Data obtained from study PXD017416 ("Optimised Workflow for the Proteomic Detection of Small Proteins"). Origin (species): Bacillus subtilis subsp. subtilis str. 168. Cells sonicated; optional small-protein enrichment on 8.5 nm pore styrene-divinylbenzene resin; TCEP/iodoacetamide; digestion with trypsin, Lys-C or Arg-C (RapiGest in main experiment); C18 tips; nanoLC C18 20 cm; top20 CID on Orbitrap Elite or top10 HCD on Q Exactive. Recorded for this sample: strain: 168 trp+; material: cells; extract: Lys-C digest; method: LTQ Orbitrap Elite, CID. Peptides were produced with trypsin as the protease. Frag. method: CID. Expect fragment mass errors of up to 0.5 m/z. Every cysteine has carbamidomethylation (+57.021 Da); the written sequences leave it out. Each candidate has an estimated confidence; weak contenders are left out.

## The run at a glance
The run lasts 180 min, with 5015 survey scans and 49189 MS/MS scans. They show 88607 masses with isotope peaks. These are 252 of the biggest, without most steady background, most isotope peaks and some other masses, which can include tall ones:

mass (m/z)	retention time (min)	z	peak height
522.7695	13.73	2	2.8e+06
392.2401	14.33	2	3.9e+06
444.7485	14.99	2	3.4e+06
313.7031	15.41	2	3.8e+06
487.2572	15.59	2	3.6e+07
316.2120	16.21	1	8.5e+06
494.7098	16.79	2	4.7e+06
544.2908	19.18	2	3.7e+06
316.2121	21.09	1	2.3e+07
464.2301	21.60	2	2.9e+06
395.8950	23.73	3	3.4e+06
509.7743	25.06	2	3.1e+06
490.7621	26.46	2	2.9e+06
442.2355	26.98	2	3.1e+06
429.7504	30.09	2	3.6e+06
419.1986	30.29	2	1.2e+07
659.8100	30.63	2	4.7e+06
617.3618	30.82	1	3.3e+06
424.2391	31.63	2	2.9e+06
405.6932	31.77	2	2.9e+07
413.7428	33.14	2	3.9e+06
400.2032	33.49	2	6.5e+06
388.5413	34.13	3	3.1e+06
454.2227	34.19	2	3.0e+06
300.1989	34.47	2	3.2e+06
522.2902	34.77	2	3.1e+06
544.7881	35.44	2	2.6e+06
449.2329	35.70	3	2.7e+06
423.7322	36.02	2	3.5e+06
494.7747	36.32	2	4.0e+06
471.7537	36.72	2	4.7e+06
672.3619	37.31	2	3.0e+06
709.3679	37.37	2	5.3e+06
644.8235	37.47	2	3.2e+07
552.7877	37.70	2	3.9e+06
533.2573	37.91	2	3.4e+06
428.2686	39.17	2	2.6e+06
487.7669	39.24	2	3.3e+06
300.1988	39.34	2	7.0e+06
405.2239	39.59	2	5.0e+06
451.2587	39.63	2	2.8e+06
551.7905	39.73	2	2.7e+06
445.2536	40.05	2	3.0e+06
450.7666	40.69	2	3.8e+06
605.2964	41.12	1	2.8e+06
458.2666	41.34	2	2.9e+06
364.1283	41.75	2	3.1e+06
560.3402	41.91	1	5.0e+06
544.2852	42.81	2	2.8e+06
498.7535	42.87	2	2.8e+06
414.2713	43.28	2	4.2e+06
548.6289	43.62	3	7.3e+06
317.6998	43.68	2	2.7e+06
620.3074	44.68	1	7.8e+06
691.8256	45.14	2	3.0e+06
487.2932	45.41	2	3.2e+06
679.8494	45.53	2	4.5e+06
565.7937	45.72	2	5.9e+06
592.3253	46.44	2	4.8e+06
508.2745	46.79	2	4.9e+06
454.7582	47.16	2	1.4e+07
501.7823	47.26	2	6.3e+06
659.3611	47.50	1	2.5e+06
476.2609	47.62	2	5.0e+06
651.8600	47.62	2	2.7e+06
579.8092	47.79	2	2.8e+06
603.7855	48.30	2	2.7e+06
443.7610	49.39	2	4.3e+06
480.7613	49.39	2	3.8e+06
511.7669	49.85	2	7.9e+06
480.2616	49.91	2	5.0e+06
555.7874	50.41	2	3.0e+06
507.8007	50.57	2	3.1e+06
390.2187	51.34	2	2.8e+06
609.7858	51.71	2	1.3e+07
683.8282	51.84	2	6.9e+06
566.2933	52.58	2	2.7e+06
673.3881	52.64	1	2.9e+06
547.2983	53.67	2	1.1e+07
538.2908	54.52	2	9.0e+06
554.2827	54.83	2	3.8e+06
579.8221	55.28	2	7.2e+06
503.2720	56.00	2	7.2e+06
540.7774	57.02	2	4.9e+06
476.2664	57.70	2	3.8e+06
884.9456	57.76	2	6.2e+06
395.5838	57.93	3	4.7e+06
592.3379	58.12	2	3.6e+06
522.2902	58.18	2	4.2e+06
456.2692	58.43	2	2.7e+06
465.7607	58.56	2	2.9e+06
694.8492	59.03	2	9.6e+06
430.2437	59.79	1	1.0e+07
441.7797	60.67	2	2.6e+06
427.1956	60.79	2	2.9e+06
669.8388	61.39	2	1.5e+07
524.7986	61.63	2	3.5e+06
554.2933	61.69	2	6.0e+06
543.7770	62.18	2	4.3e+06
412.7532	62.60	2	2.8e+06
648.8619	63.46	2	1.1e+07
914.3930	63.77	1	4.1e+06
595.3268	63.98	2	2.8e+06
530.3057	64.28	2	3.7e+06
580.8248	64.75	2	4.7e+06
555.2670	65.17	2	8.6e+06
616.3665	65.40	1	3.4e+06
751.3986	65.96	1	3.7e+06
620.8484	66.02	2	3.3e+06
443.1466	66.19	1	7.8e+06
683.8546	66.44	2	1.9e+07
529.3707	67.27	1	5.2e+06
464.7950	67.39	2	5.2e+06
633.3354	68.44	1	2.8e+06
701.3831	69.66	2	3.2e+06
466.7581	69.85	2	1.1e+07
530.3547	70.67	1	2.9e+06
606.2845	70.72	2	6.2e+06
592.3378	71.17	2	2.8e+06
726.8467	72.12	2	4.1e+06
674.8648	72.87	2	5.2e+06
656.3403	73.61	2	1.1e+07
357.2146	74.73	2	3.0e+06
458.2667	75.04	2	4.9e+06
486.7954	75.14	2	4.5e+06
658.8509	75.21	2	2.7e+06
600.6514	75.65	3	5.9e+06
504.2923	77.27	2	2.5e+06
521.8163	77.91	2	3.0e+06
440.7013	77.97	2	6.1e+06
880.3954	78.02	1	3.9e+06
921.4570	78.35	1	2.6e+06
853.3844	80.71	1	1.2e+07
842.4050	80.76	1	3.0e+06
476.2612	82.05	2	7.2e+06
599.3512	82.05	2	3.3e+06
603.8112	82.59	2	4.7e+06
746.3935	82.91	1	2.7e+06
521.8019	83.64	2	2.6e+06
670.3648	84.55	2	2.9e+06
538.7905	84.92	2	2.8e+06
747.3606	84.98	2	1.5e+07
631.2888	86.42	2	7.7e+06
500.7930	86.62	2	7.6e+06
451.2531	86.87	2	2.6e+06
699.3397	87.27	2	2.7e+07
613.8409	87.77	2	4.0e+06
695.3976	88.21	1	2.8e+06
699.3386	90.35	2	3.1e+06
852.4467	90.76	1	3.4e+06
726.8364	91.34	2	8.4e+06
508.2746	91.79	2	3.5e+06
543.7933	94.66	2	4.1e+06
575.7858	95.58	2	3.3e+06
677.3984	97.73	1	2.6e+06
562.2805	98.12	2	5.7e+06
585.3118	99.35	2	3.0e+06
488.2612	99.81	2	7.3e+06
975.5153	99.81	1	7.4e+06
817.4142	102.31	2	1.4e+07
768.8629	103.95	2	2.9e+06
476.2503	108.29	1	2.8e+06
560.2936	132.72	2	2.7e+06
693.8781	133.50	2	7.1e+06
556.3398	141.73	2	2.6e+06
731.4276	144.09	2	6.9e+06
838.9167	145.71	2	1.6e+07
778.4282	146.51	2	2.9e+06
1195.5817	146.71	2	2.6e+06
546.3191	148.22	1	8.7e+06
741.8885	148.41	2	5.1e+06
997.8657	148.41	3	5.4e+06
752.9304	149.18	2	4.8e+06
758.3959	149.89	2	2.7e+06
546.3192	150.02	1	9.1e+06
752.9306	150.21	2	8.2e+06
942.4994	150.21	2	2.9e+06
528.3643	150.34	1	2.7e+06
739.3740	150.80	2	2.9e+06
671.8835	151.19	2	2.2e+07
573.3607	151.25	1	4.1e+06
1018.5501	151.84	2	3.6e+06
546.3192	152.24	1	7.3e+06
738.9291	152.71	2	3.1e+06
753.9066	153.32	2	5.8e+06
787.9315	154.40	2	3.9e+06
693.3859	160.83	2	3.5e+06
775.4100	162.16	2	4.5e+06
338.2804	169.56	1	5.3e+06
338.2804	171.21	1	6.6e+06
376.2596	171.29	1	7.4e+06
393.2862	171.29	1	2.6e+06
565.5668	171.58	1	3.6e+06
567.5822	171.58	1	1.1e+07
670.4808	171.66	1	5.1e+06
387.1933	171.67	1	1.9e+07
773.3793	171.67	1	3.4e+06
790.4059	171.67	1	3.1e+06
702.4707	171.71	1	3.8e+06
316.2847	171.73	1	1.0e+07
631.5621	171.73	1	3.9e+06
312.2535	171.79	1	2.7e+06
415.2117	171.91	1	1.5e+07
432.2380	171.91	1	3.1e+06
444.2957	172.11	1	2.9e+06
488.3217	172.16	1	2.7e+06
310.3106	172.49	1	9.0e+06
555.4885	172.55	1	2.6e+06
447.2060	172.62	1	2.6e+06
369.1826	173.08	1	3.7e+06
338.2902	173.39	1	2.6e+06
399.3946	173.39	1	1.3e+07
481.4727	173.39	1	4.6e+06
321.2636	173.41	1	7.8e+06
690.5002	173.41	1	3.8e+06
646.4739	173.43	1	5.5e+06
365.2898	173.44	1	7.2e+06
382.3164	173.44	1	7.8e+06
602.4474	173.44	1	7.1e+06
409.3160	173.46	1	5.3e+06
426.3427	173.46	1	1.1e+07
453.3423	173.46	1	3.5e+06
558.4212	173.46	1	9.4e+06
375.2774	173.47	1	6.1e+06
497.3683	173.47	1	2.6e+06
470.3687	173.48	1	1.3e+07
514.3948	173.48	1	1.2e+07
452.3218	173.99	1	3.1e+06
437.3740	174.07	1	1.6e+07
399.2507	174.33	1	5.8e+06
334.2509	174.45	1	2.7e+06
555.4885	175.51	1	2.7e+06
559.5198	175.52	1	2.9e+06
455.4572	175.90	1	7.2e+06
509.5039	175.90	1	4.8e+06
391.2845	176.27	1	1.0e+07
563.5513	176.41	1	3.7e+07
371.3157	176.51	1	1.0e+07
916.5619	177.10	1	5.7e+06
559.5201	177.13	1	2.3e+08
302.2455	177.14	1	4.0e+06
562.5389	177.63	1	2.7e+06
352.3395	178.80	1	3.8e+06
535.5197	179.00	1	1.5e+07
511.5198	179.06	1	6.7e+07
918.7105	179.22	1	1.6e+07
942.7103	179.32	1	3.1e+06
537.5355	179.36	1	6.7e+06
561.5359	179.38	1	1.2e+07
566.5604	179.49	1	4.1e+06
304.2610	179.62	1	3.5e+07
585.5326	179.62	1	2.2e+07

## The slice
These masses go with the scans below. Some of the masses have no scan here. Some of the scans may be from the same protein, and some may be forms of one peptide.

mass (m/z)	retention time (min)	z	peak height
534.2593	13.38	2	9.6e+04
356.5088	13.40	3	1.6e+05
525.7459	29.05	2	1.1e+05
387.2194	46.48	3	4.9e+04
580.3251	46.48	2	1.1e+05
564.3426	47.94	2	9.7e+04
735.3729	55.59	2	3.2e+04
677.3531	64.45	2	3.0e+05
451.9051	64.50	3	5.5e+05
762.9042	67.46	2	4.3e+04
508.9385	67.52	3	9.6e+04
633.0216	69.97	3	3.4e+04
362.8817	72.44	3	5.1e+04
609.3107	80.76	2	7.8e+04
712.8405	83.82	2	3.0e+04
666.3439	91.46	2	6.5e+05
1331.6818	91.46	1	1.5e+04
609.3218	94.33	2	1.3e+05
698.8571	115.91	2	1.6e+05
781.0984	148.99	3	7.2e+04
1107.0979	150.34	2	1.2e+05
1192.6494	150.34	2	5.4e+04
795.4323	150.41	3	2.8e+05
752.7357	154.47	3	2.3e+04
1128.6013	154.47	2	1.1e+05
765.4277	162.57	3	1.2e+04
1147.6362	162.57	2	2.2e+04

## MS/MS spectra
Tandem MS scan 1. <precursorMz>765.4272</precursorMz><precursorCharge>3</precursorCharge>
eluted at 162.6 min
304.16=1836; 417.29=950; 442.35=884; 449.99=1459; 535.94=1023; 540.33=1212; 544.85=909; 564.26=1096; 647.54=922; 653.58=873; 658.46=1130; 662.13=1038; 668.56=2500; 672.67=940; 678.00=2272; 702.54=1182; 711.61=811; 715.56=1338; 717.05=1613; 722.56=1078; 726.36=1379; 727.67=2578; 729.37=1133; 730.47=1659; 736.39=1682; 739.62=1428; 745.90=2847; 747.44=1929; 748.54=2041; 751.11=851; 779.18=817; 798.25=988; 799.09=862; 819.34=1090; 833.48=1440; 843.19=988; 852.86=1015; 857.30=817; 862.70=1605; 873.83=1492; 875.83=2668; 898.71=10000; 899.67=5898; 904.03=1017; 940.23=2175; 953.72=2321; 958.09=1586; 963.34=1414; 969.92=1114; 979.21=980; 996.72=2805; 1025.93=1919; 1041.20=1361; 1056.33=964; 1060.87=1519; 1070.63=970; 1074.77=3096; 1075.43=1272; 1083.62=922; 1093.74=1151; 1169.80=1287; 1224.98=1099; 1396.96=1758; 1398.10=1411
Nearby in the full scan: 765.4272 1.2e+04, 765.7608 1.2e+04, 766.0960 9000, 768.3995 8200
Ions assigned:
* 672.67 = y6
* 898.71 = y8 +PE
* 449.99 = y8++
* 1224.98 = y11 +VNI
* 819.34 = y15++
* 875.83 = y16++ +L
* 1060.87 = y19++ +ELQ
* 304.16 = b2 +(+43.01)-ME
* 417.29 = b3 +L
* 658.46 = b5 +QL
* 729.37 = b6 +A
* 1070.63 = b9 +LDL
* 1169.80 = b10 +V
* 1396.96 = b12 +NI
* 904.03 = b16++
* 1074.77 = b19++ +ELV
* 899.67 = y8 isotope
* 1398.10 = b12 isotope
Best hit: (+43.01)-MELQLALDLVNIPEAIELVK (prob. 85%); else other (prob. 15%)
Source protein: 3-hexulose-6-phosphate synthase (hxlA, P42405)

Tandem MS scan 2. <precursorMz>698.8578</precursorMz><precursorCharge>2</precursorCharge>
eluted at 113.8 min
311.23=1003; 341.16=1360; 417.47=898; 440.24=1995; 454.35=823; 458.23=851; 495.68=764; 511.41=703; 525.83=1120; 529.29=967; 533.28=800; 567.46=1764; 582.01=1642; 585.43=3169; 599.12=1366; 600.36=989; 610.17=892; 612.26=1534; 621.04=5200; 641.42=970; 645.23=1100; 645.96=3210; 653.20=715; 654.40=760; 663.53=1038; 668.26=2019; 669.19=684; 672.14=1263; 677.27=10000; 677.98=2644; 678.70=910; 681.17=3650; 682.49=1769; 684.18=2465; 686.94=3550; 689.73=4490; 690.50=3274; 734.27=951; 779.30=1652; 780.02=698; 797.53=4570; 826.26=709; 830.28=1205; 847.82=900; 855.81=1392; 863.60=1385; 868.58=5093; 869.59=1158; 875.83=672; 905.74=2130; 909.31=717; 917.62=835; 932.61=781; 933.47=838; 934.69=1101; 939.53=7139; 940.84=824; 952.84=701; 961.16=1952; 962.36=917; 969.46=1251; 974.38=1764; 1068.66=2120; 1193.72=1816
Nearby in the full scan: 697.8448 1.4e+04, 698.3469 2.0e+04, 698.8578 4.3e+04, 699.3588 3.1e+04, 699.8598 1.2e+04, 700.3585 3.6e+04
Ions assigned:
* 341.16 = y3 +HGK
* 454.35 = y4 +L
* 567.46 = y5 +I
* 682.49 = y6 +D
* 797.53 = y7 +D
* 868.58 = y8 +A
* 939.53 = y9 +A
* 1068.66 = y10 +E
* 585.43 = y11++ +T
* 621.04 = y12++ +A
* 458.23 = b4
* 529.29 = b5 +A
* 1193.72 = b11
* 311.23 = b3-H2O
* 440.24 = b4-H2O
* 511.41 = b5-H2O
* 689.73 = precursor-H2O++
* 869.59 = y8 isotope
Best hit: (+43.01)-LATEAADDILHGK (prob. 75%); else other (prob. 25%)
Source protein: Ribose import binding protein RbsB (rbsB, P36949), if the peptide is right

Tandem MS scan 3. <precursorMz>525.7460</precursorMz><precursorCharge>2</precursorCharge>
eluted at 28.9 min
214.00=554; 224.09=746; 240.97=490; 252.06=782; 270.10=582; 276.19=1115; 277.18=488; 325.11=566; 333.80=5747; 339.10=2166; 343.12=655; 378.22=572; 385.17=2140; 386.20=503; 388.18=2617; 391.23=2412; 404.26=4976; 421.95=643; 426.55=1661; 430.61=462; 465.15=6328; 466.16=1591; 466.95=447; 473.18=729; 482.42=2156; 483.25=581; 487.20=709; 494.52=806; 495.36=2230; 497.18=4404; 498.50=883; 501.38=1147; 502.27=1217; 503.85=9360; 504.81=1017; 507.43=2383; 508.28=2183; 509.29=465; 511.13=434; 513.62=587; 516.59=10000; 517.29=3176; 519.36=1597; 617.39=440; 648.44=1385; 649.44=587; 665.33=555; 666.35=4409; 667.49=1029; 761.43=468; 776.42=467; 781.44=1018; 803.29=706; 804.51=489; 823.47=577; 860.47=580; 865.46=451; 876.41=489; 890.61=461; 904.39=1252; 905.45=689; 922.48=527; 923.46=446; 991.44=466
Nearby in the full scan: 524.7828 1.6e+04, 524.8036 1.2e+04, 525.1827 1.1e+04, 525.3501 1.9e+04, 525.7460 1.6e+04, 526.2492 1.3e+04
Ions assigned:
* 404.26 = y3 +RTK
* 519.36 = y4 +D
* 666.35 = y5 +F
* 333.80 = y5++
* 781.44 = y6 +D
* 391.23 = y6++
* 270.10 = b3 +(-17.03)-QSA
* 385.17 = b4 +D
* 803.29 = b7 +FDR
* 904.39 = b8 +T
* 501.38 = y4-H2O
* 502.27 = y4-NH3
* 648.44 = y5-H2O
* 922.48 = y8-NH3
* 252.06 = b3-H2O
* 876.41 = a8
* 516.59 = precursor-H2O++
* 649.44 = y5-H2O isotope
* 667.49 = y5 isotope
* 905.45 = b8 isotope
Best hit: (-17.03)-QSADFDRTK (prob. 99%)
Source protein: Ribose import binding protein RbsB (rbsB, P36949)

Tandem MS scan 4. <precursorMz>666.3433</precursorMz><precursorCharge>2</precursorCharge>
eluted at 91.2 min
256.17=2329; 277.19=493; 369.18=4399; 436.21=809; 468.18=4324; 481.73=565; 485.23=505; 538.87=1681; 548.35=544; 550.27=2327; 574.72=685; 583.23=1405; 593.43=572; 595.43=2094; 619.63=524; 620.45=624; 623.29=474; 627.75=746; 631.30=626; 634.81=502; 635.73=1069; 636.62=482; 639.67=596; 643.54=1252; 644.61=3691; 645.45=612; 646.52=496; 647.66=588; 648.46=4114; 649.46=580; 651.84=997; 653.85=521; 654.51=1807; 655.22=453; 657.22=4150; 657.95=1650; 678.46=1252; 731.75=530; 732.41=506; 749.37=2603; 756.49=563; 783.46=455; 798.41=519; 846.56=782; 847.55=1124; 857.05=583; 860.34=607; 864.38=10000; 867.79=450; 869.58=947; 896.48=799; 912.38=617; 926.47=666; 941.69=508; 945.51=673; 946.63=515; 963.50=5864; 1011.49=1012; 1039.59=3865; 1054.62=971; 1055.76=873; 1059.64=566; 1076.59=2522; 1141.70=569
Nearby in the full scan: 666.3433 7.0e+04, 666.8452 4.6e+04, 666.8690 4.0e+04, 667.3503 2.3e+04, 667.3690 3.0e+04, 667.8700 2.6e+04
Ions assigned:
* 436.21 = y4
* 550.27 = y5 +N
* 678.46 = y6 +Q
* 749.37 = y7 +A
* 864.38 = y8 +D
* 963.50 = y9 +V
* 1076.59 = y10 +I
* 538.87 = y10++
* 595.43 = y11++ +I
* 256.17 = b2 +(+43.01)-VI
* 369.18 = b3 +I
* 468.18 = b4 +V
* 583.23 = b5 +D
* 654.51 = b6 +A
* 896.48 = b8 +QN
* 1011.49 = b9 +D
* 732.41 = y7-NH3
* 945.51 = y9-H2O
* 1059.64 = y10-NH3
* 657.22 = precursor-H2O++
* 946.63 = y9-H2O isotope
Best hit: (+43.01)-VIIVDAQNDSSK (prob. 85%); else other (prob. 15%)
Source protein: Ribose import binding protein RbsB (rbsB, P36949)

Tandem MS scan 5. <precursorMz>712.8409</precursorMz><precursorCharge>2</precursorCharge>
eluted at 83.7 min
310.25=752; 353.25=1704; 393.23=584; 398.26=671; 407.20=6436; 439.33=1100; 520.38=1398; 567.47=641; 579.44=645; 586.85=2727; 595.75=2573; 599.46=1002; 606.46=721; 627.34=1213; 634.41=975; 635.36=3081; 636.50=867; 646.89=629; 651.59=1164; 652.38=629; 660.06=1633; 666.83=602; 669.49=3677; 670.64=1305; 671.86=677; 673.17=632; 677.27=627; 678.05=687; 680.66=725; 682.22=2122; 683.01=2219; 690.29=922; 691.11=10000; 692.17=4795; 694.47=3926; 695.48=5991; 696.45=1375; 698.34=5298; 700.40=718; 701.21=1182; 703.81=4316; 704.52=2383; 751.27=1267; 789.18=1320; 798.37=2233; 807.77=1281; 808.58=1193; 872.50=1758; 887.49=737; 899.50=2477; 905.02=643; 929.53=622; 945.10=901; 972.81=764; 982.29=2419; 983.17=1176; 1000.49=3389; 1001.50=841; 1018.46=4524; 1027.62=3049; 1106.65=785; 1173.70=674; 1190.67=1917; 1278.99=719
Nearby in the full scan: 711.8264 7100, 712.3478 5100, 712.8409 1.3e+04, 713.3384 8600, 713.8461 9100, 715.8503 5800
Ions assigned:
* 310.25 = y2 +YK
* 407.20 = y3 +P
* 520.38 = y4 +I
* 635.36 = y5 +D
* 798.37 = y6 +Y
* 899.50 = y7 +T
* 1027.62 = y8 +Q
* 1190.67 = y9 +Y
* 595.75 = y9++
* 669.49 = y10++ +F
* 398.26 = b3 +SFY
* 627.34 = b5 +QT
* 1018.46 = b8 +YDI
* 1173.70 = y9-NH3
* 586.85 = y9-H2O++
* 887.49 = b7-H2O
* 1000.49 = b8-H2O
* 703.81 = precursor-H2O++
* 636.50 = y5 isotope
Best hit: SFYQTYDIPYK (prob. 99%)
Source protein: Uncharacterized ATPase YjoB (yjoB, O34703)

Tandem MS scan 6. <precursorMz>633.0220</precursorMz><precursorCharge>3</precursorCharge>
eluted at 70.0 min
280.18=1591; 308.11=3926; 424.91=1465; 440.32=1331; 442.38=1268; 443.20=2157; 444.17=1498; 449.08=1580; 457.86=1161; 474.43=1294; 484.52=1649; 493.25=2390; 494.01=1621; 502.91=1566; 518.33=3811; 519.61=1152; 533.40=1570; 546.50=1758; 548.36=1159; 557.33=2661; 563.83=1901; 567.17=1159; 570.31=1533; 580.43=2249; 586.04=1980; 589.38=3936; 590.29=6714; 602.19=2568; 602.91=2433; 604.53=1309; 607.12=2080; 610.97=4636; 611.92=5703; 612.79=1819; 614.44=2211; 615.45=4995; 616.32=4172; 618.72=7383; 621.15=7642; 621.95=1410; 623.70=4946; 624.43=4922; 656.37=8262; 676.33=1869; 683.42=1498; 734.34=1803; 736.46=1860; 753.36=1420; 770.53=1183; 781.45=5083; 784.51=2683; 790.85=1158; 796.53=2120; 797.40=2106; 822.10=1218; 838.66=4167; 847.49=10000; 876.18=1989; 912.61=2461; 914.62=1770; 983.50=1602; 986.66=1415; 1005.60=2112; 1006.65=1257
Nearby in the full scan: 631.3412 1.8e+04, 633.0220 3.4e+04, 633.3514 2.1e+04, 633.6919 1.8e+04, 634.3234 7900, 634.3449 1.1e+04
Ions assigned:
* 656.37 = y6
* 784.51 = y7 +Q
* 912.61 = y8 +Q
* 983.50 = y9 +A
* 443.20 = b3 +(+43.01)-DRK
* 914.62 = b8
* 457.86 = b8++
* 493.25 = b9++ +A
* 557.33 = b10++ +Q
* 621.15 = b11++ +Q
* 734.34 = b13++ +PE
* 790.85 = b14++ +L
* 847.49 = b15++ +I
* 876.18 = b16++ +G
* 838.66 = b15-H2O++
Best hit: (+43.01)-DRKLSATVAQQPELIGK (prob. 70%); else other (prob. 30%)
Source protein: Ribose import binding protein RbsB (rbsB, P36949), if the peptide is right

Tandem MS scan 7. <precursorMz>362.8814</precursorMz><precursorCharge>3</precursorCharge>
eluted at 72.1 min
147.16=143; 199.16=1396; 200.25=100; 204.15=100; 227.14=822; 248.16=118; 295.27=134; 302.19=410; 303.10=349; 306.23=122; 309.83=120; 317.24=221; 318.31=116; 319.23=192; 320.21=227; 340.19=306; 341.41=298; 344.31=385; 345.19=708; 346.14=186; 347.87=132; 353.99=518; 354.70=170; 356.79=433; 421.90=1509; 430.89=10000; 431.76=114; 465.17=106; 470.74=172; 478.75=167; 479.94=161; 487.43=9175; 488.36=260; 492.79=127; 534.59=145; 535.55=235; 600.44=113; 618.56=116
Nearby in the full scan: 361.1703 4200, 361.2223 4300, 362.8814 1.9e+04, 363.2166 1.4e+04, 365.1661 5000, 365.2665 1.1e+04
Ions assigned: no ion series assigned
Best hit: unassigned

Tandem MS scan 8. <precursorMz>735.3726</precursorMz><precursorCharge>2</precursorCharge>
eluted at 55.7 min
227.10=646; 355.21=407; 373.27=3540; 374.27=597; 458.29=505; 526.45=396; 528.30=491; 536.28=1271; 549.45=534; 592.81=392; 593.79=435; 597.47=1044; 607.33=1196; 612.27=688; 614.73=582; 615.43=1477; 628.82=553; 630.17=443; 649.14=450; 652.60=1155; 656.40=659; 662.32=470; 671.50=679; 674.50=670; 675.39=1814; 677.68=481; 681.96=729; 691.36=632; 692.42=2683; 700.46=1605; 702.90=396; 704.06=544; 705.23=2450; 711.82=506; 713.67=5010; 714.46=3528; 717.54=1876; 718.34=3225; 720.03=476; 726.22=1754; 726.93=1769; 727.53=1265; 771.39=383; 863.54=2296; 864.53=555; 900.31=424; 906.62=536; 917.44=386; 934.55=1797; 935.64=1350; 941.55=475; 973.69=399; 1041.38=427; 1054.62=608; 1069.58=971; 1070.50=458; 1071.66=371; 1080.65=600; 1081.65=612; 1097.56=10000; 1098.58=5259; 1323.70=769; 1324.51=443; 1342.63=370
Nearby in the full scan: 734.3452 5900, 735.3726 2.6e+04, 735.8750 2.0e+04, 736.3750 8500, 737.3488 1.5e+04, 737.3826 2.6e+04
Ions assigned:
* 373.27 = y3 +PEK
* 536.28 = y4 +Y
* 607.33 = y5 +A
* 700.46 = b6
* 863.54 = b7 +Y
* 934.55 = b8 +A
* 1097.56 = b9 +Y
* 1323.70 = b11 +PE
* 355.21 = y3-H2O
* 917.44 = b8-NH3
* 1080.65 = b9-NH3
* 906.62 = a8
* 1069.58 = a9
* 726.22 = precursor-H2O++
* 374.27 = y3 isotope
* 864.53 = b7 isotope
* 935.64 = b8 isotope
* 1098.58 = b9 isotope
* 1324.51 = b11 isotope
Best hit: (+43.01)-SIRNSVYAYPEK (prob. 70%); else other (prob. 30%)
Source protein: Uncharacterized ATPase YjoB (yjoB, O34703), if the peptide is right

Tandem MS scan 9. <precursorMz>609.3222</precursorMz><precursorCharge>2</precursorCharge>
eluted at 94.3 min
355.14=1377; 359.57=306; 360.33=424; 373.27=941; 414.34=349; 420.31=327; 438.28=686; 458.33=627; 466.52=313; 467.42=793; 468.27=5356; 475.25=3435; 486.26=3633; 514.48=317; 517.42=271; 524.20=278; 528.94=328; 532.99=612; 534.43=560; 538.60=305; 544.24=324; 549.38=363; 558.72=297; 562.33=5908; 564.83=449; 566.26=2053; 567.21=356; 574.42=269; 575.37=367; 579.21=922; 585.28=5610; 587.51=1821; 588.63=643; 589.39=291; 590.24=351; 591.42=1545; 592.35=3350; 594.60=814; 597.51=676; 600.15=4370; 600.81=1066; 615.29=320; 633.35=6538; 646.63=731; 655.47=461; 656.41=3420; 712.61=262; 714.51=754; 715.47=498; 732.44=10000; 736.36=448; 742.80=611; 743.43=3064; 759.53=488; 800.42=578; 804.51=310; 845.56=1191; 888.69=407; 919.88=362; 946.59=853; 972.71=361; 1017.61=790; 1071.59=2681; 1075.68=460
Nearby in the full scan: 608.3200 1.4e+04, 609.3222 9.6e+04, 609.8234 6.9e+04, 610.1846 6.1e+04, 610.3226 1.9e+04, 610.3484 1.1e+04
Ions assigned:
* 360.33 = y3 +NVK
* 475.25 = y4 +D
* 562.33 = y5 +S
* 633.35 = y6 +A
* 732.44 = y7 +V
* 845.56 = y8 +L
* 946.59 = y9 +T
* 1075.68 = y10 +E
* 373.27 = b3 +(+43.01)-VET
* 486.26 = b4 +L
* 585.28 = b5 +V
* 656.41 = b6 +A
* 743.43 = b7 +S
* 1071.59 = b10 +DNV
* 544.24 = y5-H2O
* 615.29 = y6-H2O
* 714.51 = y7-H2O
* 355.14 = b3-H2O
* 468.27 = b4-H2O
* 600.15 = precursor-H2O++
Best hit: (+43.01)-VETLVASDNVK (prob. 90%)
Source protein: Ribose import binding protein RbsB (rbsB, P36949)

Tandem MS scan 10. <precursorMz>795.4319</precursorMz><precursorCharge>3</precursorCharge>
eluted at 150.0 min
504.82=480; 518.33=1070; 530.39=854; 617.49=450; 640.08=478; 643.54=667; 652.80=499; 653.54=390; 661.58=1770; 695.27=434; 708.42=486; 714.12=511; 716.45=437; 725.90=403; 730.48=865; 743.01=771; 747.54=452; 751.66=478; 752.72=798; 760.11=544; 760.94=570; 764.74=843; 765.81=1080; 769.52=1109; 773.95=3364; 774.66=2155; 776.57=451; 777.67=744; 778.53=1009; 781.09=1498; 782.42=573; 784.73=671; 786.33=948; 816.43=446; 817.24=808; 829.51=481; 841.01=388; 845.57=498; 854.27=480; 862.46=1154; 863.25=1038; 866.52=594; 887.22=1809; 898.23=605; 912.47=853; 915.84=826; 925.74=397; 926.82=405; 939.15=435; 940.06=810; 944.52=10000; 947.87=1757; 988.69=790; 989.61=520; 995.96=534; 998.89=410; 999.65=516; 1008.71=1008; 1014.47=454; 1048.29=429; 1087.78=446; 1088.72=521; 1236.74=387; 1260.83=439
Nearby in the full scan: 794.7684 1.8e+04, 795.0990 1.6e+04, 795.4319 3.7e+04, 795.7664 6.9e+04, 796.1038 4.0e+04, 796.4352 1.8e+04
Ions assigned: no ion series assigned
Best hit: no reliable match

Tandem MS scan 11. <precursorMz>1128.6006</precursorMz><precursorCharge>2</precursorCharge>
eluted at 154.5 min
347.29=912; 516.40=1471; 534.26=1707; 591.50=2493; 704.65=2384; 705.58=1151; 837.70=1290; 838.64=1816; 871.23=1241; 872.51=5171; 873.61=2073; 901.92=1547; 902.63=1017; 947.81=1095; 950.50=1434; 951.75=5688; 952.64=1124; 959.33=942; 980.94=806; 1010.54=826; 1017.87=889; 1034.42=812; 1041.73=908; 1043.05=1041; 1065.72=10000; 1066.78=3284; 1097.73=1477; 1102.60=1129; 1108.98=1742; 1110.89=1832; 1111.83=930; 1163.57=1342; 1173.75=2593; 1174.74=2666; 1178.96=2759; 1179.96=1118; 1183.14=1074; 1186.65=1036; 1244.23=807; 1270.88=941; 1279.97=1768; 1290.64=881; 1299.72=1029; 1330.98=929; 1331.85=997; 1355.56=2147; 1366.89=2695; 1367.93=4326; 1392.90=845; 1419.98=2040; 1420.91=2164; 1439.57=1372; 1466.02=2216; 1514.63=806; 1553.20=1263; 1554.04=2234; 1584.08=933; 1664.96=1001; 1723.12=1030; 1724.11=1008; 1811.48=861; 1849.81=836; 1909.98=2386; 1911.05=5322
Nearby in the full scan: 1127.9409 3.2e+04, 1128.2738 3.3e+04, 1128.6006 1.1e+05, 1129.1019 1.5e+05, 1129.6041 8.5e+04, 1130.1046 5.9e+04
Ions assigned:
* 347.29 = y3 +SLK
* 837.70 = y7
* 951.75 = y8 +N
* 1065.72 = y9 +N
* 1178.96 = y10 +L
* 1279.97 = y11 +T
* 1366.89 = y12 +S
* 1466.02 = y13 +V
* 1553.20 = y14 +S
* 1723.12 = y16 +GL
* 1043.05 = y19++ +FTI
* 534.26 = b4
* 591.50 = b5 +G
* 704.65 = b6 +L
* 1419.98 = b13
* 1909.98 = b17
* 516.40 = b4-H2O
* 872.51 = b8-H2O
* 1173.75 = b11-H2O
* 705.58 = b6 isotope
* 873.61 = b8-H2O isotope
* 952.64 = y8 isotope
* 1066.78 = y9 isotope
* 1179.96 = y10 isotope
* 1420.91 = b13 isotope
* 1724.11 = y16 isotope
Best hit: (+43.01)-EFTIGLSVSTLNNPFFVSLK (prob. 90%)
Source protein: Ribose import binding protein RbsB (rbsB, P36949)

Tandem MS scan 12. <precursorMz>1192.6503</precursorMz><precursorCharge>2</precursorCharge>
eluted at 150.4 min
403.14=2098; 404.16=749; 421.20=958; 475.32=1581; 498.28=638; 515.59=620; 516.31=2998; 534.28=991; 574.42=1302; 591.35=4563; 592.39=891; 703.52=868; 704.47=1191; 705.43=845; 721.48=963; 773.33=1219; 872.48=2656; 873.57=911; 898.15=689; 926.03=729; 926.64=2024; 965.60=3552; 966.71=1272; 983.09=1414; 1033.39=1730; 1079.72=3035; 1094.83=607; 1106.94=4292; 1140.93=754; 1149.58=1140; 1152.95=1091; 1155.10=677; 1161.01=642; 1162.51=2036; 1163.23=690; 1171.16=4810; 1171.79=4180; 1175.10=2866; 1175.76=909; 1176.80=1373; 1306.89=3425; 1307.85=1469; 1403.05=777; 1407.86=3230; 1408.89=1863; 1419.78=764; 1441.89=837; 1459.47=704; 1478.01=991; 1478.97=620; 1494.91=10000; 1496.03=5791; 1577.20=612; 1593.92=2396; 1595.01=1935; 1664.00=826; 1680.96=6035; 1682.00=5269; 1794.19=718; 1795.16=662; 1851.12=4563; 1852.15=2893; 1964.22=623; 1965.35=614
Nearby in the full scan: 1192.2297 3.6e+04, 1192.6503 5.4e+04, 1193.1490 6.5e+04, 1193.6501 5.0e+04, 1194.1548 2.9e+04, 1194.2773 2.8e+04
Compared with scan 11, the neutral mass is about 128.10 Da heavier. Recurring here: that scan's b4, b5, b6 and b13. Moved by the same mass: scan 11's y3 to 475.32 (y4 here), y7 to 965.60 (y8 here), y8 to 1079.72 (y9 here), y10 to 1306.89 (y11 here), y11 to 1407.86 (y12 here).
Ions assigned:
* 475.32 = y4
* 574.42 = y5 +V
* 721.48 = y6 +F
* 965.60 = y8 +PF
* 1079.72 = y9 +N
* 1306.89 = y11 +LN
* 1407.86 = y12 +T
* 1494.91 = y13 +S
* 1593.92 = y14 +V
* 1680.96 = y15 +S
* 1794.19 = y16 +L
* 1851.12 = y17 +G
* 926.03 = y17++
* 1964.22 = y18 +I
* 1033.39 = y19++ +T
* 1106.94 = y20++ +F
* 421.20 = b3 +(+43.01)-EFT
* 534.28 = b4 +I
* 591.35 = b5 +G
* 704.47 = b6 +L
* 1419.78 = b13
* 703.52 = y6-H2O
* 1175.76 = y10-H2O
* 1176.80 = y10-NH3
* 403.14 = b3-H2O
* 516.31 = b4-H2O
* 773.33 = b7-H2O
* 872.48 = b8-H2O
* 1664.00 = y15-NH3 or b15
* 592.39 = b5 isotope
* 873.57 = b8-H2O isotope
* 966.71 = y8 isotope
* 1307.85 = y11 isotope
* 1408.89 = y12 isotope
* 1496.03 = y13 isotope
* 1595.01 = y14 isotope
* 1682.00 = y15 isotope
* 1795.16 = y16 isotope
* 1852.15 = y17 isotope
* 1965.35 = y18 isotope
Best hit: (+43.01)-EFTIGLSVSTLNNPFFVSLKK (prob. 90%)
Source protein: Ribose import binding protein RbsB (rbsB, P36949)

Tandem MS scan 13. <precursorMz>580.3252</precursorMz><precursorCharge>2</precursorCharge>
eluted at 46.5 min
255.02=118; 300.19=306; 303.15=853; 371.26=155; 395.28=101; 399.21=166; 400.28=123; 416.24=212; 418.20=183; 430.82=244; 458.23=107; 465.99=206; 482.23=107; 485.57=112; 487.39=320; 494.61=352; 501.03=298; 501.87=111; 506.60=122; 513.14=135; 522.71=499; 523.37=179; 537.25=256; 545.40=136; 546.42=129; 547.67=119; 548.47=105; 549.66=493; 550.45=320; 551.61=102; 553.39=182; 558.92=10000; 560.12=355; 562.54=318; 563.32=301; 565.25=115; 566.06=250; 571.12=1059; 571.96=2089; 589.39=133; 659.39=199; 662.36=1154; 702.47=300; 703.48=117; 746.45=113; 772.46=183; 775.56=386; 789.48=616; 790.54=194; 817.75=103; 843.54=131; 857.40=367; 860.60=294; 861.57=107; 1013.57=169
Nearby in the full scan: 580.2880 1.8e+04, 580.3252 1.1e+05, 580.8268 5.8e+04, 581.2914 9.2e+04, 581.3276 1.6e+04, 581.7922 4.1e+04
Ions assigned:
* 303.15 = y2 +RK
* 702.47 = y5 +IK(+43.01)D
* 789.48 = y6 +S
* 860.60 = y7 +A
* 430.82 = y7++
* 487.39 = y8++ +L
* 300.19 = b3 +DAL
* 857.40 = b8
* 703.48 = y5 isotope
* 790.54 = y6 isotope
* 861.57 = y7 isotope
Best hit: DALASIK(+43.01)DRK (prob. 90%)
Source protein: Ribose import binding protein RbsB (rbsB, P36949)

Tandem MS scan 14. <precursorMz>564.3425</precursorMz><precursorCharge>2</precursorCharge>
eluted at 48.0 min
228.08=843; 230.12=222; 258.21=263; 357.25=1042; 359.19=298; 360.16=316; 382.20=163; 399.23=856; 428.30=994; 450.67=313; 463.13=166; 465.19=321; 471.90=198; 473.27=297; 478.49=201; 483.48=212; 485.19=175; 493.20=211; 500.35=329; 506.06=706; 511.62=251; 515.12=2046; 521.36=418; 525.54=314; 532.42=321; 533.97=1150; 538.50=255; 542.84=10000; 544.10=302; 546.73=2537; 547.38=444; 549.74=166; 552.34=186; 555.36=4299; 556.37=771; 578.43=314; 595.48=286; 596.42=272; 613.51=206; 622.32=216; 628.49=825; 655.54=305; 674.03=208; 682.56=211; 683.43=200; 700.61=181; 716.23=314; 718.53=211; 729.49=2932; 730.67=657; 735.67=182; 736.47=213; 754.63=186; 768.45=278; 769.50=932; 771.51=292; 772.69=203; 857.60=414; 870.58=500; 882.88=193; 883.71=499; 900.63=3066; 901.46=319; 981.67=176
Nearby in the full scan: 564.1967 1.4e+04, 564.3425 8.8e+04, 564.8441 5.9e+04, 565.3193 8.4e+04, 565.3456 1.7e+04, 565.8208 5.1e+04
Ions assigned:
* 357.25 = y3 +PLK
* 428.30 = y4 +A
* 628.49 = y6 +IS
* 729.49 = y7 +T
* 900.63 = y8 +K(+43.01)
* 228.08 = b2 +VQ
* 399.23 = b3 +K(+43.01)
* 500.35 = b4 +T
* 613.51 = b5 +I
* 771.51 = b7 +SA
* 981.67 = b9 +PL
* 382.20 = b3-NH3
* 595.48 = b5-H2O
* 515.12 = y9++ or y5
* 555.36 = precursor-H2O++
* 730.67 = y7 isotope
* 901.46 = y8 isotope
Best hit: VQK(+43.01)TISAPLK (prob. 85%); else other (prob. 15%)
Source protein: Ribose import binding protein RbsB (rbsB, P36949)

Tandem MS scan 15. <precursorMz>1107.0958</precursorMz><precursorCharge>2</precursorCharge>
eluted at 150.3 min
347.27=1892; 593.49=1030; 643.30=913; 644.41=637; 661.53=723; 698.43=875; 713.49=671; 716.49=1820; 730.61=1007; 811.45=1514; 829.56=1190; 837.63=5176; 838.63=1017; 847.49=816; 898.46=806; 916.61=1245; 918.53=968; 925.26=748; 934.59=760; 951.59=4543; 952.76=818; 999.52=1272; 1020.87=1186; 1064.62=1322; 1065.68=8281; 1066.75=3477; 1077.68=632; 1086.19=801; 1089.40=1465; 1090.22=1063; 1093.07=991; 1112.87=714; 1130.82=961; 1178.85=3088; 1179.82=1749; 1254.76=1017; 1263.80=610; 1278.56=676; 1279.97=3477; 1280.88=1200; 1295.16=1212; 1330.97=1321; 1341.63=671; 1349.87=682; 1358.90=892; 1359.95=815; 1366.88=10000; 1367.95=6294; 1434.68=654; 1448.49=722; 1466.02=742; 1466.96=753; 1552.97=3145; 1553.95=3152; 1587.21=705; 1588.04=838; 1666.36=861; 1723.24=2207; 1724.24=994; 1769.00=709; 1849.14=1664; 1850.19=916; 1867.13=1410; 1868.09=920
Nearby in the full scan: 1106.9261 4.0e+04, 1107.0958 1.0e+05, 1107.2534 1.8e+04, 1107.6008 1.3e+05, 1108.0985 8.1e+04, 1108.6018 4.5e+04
Relative to scan 11, this peptide measures about 43.01 Da lighter. Shared peaks include scan 11's y8, y9, y10, y11, y12, y13, y14 and y16. Moved by the same mass: scan 11's b6 to 661.53, b17 to 1867.13.
Ions assigned:
* 347.27 = y3 +SLK
* 593.49 = y5 +FV
* 837.63 = y7 +PF
* 951.59 = y8 +N
* 1065.68 = y9 +N
* 1178.85 = y10 +L
* 1279.97 = y11 +T
* 1366.88 = y12 +S
* 1466.02 = y13 +V
* 1552.97 = y14 +S
* 1723.24 = y16 +GL
* 918.53 = y17++ +I
* 661.53 = b6
* 847.49 = b8 +SV
* 1867.13 = b17
* 1349.87 = y12-NH3
* 643.30 = b6-H2O
* 730.61 = b7-H2O
* 829.56 = b8-H2O
* 916.61 = b9-H2O
* 1130.82 = b11-H2O
* 1358.90 = b13-H2O
* 1849.14 = b17-H2O
* 838.63 = y7 isotope
* 952.76 = y8 isotope
* 1066.75 = y9 isotope
* 1179.82 = y10 isotope
* 1280.88 = y11 isotope
* 1359.95 = b13-H2O isotope
* 1367.95 = y12 isotope
* 1466.96 = y13 isotope
* 1553.95 = y14 isotope
* 1724.24 = y16 isotope
* 1850.19 = b17-H2O isotope
* 1868.09 = b17 isotope
Best hit: EFTIGLSVSTLNNPFFVSLK (prob. 99%)
Source protein: Ribose import binding protein RbsB (rbsB, P36949)

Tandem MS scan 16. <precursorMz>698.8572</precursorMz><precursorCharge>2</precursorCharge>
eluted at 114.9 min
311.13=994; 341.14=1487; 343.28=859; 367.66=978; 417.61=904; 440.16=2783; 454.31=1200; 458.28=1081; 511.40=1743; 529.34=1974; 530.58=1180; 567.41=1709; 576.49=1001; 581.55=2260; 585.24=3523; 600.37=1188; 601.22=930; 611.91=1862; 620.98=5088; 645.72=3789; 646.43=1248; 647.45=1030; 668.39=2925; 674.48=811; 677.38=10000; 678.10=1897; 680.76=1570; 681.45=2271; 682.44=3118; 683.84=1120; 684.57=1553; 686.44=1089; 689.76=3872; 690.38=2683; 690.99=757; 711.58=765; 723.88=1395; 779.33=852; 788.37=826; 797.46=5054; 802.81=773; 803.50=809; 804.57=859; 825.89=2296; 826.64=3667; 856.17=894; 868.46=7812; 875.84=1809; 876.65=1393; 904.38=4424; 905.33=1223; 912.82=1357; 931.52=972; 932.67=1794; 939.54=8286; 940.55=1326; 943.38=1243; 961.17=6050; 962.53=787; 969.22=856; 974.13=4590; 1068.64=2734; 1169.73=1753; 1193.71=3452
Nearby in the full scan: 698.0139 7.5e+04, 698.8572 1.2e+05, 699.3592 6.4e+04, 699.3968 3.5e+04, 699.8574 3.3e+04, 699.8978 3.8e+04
Ions assigned:
* 341.14 = y3 +HGK
* 454.31 = y4 +L
* 567.41 = y5 +I
* 682.44 = y6 +D
* 797.46 = y7 +D
* 868.46 = y8 +A
* 939.54 = y9 +A
* 1068.64 = y10 +E
* 1169.73 = y11 +T
* 585.24 = y11++
* 620.98 = y12++ +A
* 458.28 = b4
* 529.34 = b5 +A
* 600.37 = b6 +A
* 943.38 = b9 +DDI
* 1193.71 = b11 +LH
* 311.13 = b3-H2O
* 511.40 = b5-H2O
* 689.76 = precursor-H2O++
* 940.55 = y9 isotope
Best hit: (+43.01)-LATEAADDILHGK (prob. 70%); else other (prob. 30%)
Source protein: Ribose import binding protein RbsB (rbsB, P36949), if the peptide is right

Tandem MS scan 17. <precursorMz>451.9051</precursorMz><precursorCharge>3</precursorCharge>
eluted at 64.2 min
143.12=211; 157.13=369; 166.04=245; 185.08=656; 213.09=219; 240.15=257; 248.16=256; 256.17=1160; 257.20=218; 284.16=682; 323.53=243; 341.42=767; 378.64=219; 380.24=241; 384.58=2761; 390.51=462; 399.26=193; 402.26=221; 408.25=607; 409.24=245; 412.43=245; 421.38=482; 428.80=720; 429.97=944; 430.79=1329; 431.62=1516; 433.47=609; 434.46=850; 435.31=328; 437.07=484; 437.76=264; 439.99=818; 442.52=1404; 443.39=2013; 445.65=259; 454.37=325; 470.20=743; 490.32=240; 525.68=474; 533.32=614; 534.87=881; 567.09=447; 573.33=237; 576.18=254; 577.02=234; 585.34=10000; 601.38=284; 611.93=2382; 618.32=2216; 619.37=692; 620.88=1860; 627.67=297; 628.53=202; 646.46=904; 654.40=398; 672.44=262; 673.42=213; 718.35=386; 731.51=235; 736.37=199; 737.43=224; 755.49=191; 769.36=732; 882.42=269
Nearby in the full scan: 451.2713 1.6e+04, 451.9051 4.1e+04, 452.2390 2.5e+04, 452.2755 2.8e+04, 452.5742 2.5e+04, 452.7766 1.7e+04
Ions assigned:
* 454.37 = y4
* 470.20 = y9++
* 534.87 = y10++ +E
* 585.34 = y11++ +T
* 620.88 = y12++ +A
* 185.08 = b2 +LA
* 672.44 = b7
* 611.93 = y12-H2O++
* 157.13 = a2
Best hit: LATEAADDILHGK (prob. 99%)
Source protein: Ribose import binding protein RbsB (rbsB, P36949)

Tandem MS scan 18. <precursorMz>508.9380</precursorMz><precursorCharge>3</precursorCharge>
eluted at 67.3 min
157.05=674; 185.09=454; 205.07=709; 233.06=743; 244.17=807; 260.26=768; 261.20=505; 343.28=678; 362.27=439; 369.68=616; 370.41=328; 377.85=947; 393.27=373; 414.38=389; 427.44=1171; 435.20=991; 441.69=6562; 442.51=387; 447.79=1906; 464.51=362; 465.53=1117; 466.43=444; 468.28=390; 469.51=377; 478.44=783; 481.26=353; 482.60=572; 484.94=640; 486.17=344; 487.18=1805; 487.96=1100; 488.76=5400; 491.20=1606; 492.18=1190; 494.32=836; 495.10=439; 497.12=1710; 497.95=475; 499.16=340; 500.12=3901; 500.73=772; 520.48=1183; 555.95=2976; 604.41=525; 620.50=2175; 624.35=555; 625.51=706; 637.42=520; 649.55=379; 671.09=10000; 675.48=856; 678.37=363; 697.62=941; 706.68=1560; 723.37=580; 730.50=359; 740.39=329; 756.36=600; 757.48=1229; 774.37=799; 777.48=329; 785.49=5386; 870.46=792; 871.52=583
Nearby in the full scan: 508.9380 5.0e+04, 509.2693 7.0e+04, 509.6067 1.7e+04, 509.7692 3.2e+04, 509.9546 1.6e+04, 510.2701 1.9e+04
Against scan 17, the neutral mass is about 171.10 Da heavier. The peaks in common include scan 17's b2. Shifted by that mass, divided by the ion's charge: that scan's y4 to 625.51 (y5 here), y9++ to 555.95 (y10++ here), y10++ to 620.50 (y11++ here), y11++ to 671.09 (y12++ here), y12++ to 706.68 (y13++ here).
Ions assigned:
* 625.51 = y5
* 427.44 = y7++ +DI
* 484.94 = y8++ +D
* 520.48 = y9++ +A
* 555.95 = y10++ +A
* 620.50 = y11++ +E
* 671.09 = y12++ +T
* 447.79 = y12+++
* 706.68 = y13++ +A
* 185.09 = b2 +LA
* 604.41 = b12++
* 494.32 = y4-H2O
* 468.28 = b5-H2O
* 157.05 = a2
* 441.69 = b9-H2O++ or y12-H2O+++
Best hit: LATEAADDILHGK(+43.01)K (prob. 80%); else LATEAADDILHGKK(+43.01) (prob. 10%)
Source protein: Ribose import binding protein RbsB (rbsB, P36949)

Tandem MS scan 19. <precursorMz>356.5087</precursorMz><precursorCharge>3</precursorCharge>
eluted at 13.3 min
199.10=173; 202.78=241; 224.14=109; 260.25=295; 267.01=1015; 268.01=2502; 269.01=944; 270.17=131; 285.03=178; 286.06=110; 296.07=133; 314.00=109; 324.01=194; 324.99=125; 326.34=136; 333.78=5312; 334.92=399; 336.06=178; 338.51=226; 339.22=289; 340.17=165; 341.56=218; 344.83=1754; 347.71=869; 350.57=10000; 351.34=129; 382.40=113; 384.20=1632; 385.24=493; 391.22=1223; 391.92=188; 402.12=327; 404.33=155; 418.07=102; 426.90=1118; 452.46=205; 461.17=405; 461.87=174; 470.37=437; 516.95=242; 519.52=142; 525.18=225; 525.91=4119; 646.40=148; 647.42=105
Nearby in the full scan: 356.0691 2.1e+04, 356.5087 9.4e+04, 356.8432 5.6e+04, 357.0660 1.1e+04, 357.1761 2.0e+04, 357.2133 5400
Against scan 3, this peptide measures about 17.03 Da heavier. The peaks in common include that scan's y5++ and y6++. Shifted by that mass: scan 3's b4 to 402.12.
Ions assigned:
* 202.78 = y3++ +RTK
* 260.25 = y4++ +D
* 333.78 = y5++ +F
* 391.22 = y6++ +D
* 426.90 = y7++ +A
* 470.37 = y8++ +S
* 402.12 = b4
* 384.20 = b4-H2O
* 350.57 = precursor-H2O+++
* 385.24 = b4-H2O isotope
Best hit: QSADFDRTK (prob. 99%)
Source protein: Ribose import binding protein RbsB (rbsB, P36949)

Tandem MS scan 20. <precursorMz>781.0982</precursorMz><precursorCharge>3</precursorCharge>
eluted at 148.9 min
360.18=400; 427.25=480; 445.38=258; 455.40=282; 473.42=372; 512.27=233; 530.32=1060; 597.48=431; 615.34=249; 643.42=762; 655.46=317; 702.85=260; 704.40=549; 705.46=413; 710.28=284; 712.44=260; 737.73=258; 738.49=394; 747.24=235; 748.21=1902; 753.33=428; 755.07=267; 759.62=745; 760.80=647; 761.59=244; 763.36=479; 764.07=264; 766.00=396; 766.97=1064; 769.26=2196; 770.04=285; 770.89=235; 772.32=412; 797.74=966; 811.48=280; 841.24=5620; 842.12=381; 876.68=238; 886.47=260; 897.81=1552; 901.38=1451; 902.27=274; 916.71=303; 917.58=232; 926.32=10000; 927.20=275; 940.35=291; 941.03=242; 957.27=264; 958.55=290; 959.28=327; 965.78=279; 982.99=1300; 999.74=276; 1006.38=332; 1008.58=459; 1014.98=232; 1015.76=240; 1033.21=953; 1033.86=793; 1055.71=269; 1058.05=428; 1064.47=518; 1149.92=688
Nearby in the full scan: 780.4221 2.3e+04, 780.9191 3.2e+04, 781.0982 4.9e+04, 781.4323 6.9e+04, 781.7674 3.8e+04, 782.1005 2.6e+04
Ions assigned:
* 597.48 = y10++
* 797.74 = y14++
* 841.24 = y15++ +S
* 897.81 = y16++ +L
* 926.32 = y17++ +G
* 982.99 = y18++ +I
* 1033.21 = y19++ +T
* 360.18 = b3-H2O
* 530.32 = b5-H2O
* 748.21 = y13++ or b7
Best hit: EFTIGLSVSTLNNPFFVSLKK (prob. 90%)
Source protein: Ribose import binding protein RbsB (rbsB, P36949)

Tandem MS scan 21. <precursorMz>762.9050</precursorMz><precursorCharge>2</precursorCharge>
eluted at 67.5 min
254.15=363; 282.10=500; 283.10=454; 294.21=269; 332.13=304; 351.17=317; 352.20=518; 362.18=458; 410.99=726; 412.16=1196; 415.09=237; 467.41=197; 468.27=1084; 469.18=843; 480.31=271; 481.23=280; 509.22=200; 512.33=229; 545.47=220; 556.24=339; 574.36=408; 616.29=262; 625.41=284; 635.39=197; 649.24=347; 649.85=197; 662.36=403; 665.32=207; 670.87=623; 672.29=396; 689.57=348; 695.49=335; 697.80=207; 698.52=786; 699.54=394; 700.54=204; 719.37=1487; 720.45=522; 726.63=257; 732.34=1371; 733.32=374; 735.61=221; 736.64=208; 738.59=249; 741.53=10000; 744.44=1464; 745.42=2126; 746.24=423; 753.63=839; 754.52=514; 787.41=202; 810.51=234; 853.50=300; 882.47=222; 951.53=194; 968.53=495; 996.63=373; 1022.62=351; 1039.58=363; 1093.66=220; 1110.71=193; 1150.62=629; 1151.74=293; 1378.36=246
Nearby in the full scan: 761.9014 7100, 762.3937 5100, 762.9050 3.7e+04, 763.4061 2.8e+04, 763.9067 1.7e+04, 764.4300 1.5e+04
Against scan 17, this peptide measures about 171.10 Da heavier. The peaks in common include that scan's b7. Moved by the same mass, divided by the ion's charge: scan 17's y4 to 625.41 (y5 here), y11++ to 670.87 (y12++ here).
Ions assigned:
* 512.33 = y4
* 625.41 = y5 +L
* 738.59 = y6 +I
* 853.50 = y7 +D
* 968.53 = y8 +D
* 1039.58 = y9 +A
* 670.87 = y12++ +TEA
* 415.09 = b4
* 672.29 = b7 +AAD
* 787.41 = b8 +D
* 1150.62 = b11 +ILH
* 951.53 = y8-NH3
* 1022.62 = y9-NH3
* 1093.66 = y10-NH3
* 468.27 = b5-H2O
* 882.47 = b9-H2O
* 753.63 = precursor-H2O++
* 1151.74 = b11 isotope
Best hit: LATEAADDILHGK(+43.01)K (prob. 85%); else other (prob. 15%)
Source protein: Ribose import binding protein RbsB (rbsB, P36949)

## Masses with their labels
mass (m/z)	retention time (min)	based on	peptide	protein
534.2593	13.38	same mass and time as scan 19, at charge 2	QSADFDRTK	rbsB
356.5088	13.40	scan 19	QSADFDRTK	rbsB
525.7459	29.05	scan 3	(-17.03)-QSADFDRTK	rbsB
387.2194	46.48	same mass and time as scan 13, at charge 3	DALASIK(+43.01)DRK	rbsB
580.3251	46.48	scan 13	DALASIK(+43.01)DRK	rbsB
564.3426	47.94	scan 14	VQK(+43.01)TISAPLK	rbsB
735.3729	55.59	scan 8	(+43.01)-SIRNSVYAYPEK (uncertain)	yjoB, if the peptide is right
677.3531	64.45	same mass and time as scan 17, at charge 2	LATEAADDILHGK	rbsB
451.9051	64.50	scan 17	LATEAADDILHGK	rbsB
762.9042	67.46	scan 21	LATEAADDILHGK(+43.01)K	rbsB
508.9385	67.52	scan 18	LATEAADDILHGK(+43.01)K (site uncertain)	rbsB
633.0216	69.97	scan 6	(+43.01)-DRKLSATVAQQPELIGK (uncertain)	rbsB, if the peptide is right
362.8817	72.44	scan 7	unknown	-
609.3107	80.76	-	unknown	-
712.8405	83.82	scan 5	SFYQTYDIPYK	yjoB
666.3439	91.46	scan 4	(+43.01)-VIIVDAQNDSSK	rbsB
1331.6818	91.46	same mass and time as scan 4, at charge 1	(+43.01)-VIIVDAQNDSSK	rbsB
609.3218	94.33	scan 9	(+43.01)-VETLVASDNVK	rbsB
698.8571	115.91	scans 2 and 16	(+43.01)-LATEAADDILHGK (uncertain)	rbsB, if the peptide is right
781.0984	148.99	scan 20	EFTIGLSVSTLNNPFFVSLKK	rbsB
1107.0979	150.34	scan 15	EFTIGLSVSTLNNPFFVSLK	rbsB
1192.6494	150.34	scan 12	(+43.01)-EFTIGLSVSTLNNPFFVSLKK	rbsB
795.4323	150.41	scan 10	unknown	-
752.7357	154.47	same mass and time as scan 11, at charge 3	(+43.01)-EFTIGLSVSTLNNPFFVSLK	rbsB
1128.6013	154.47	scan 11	(+43.01)-EFTIGLSVSTLNNPFFVSLK	rbsB
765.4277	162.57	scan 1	(+43.01)-MELQLALDLVNIPEAIELVK	hxlA
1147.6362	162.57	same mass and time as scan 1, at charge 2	(+43.01)-MELQLALDLVNIPEAIELVK	hxlA

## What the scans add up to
- Scans 3, 4, 9, 11, 12, 13, 14, 15, 17, 18, 19, 20 and 21: 9 peptides of Ribose import binding protein RbsB (rbsB, P36949). These scans cover residues 37-57, 70-81, 133-143, 195-203, 253-262 and 277-300 of its 305 residues. Scans 2, 6 and 16 may belong here too.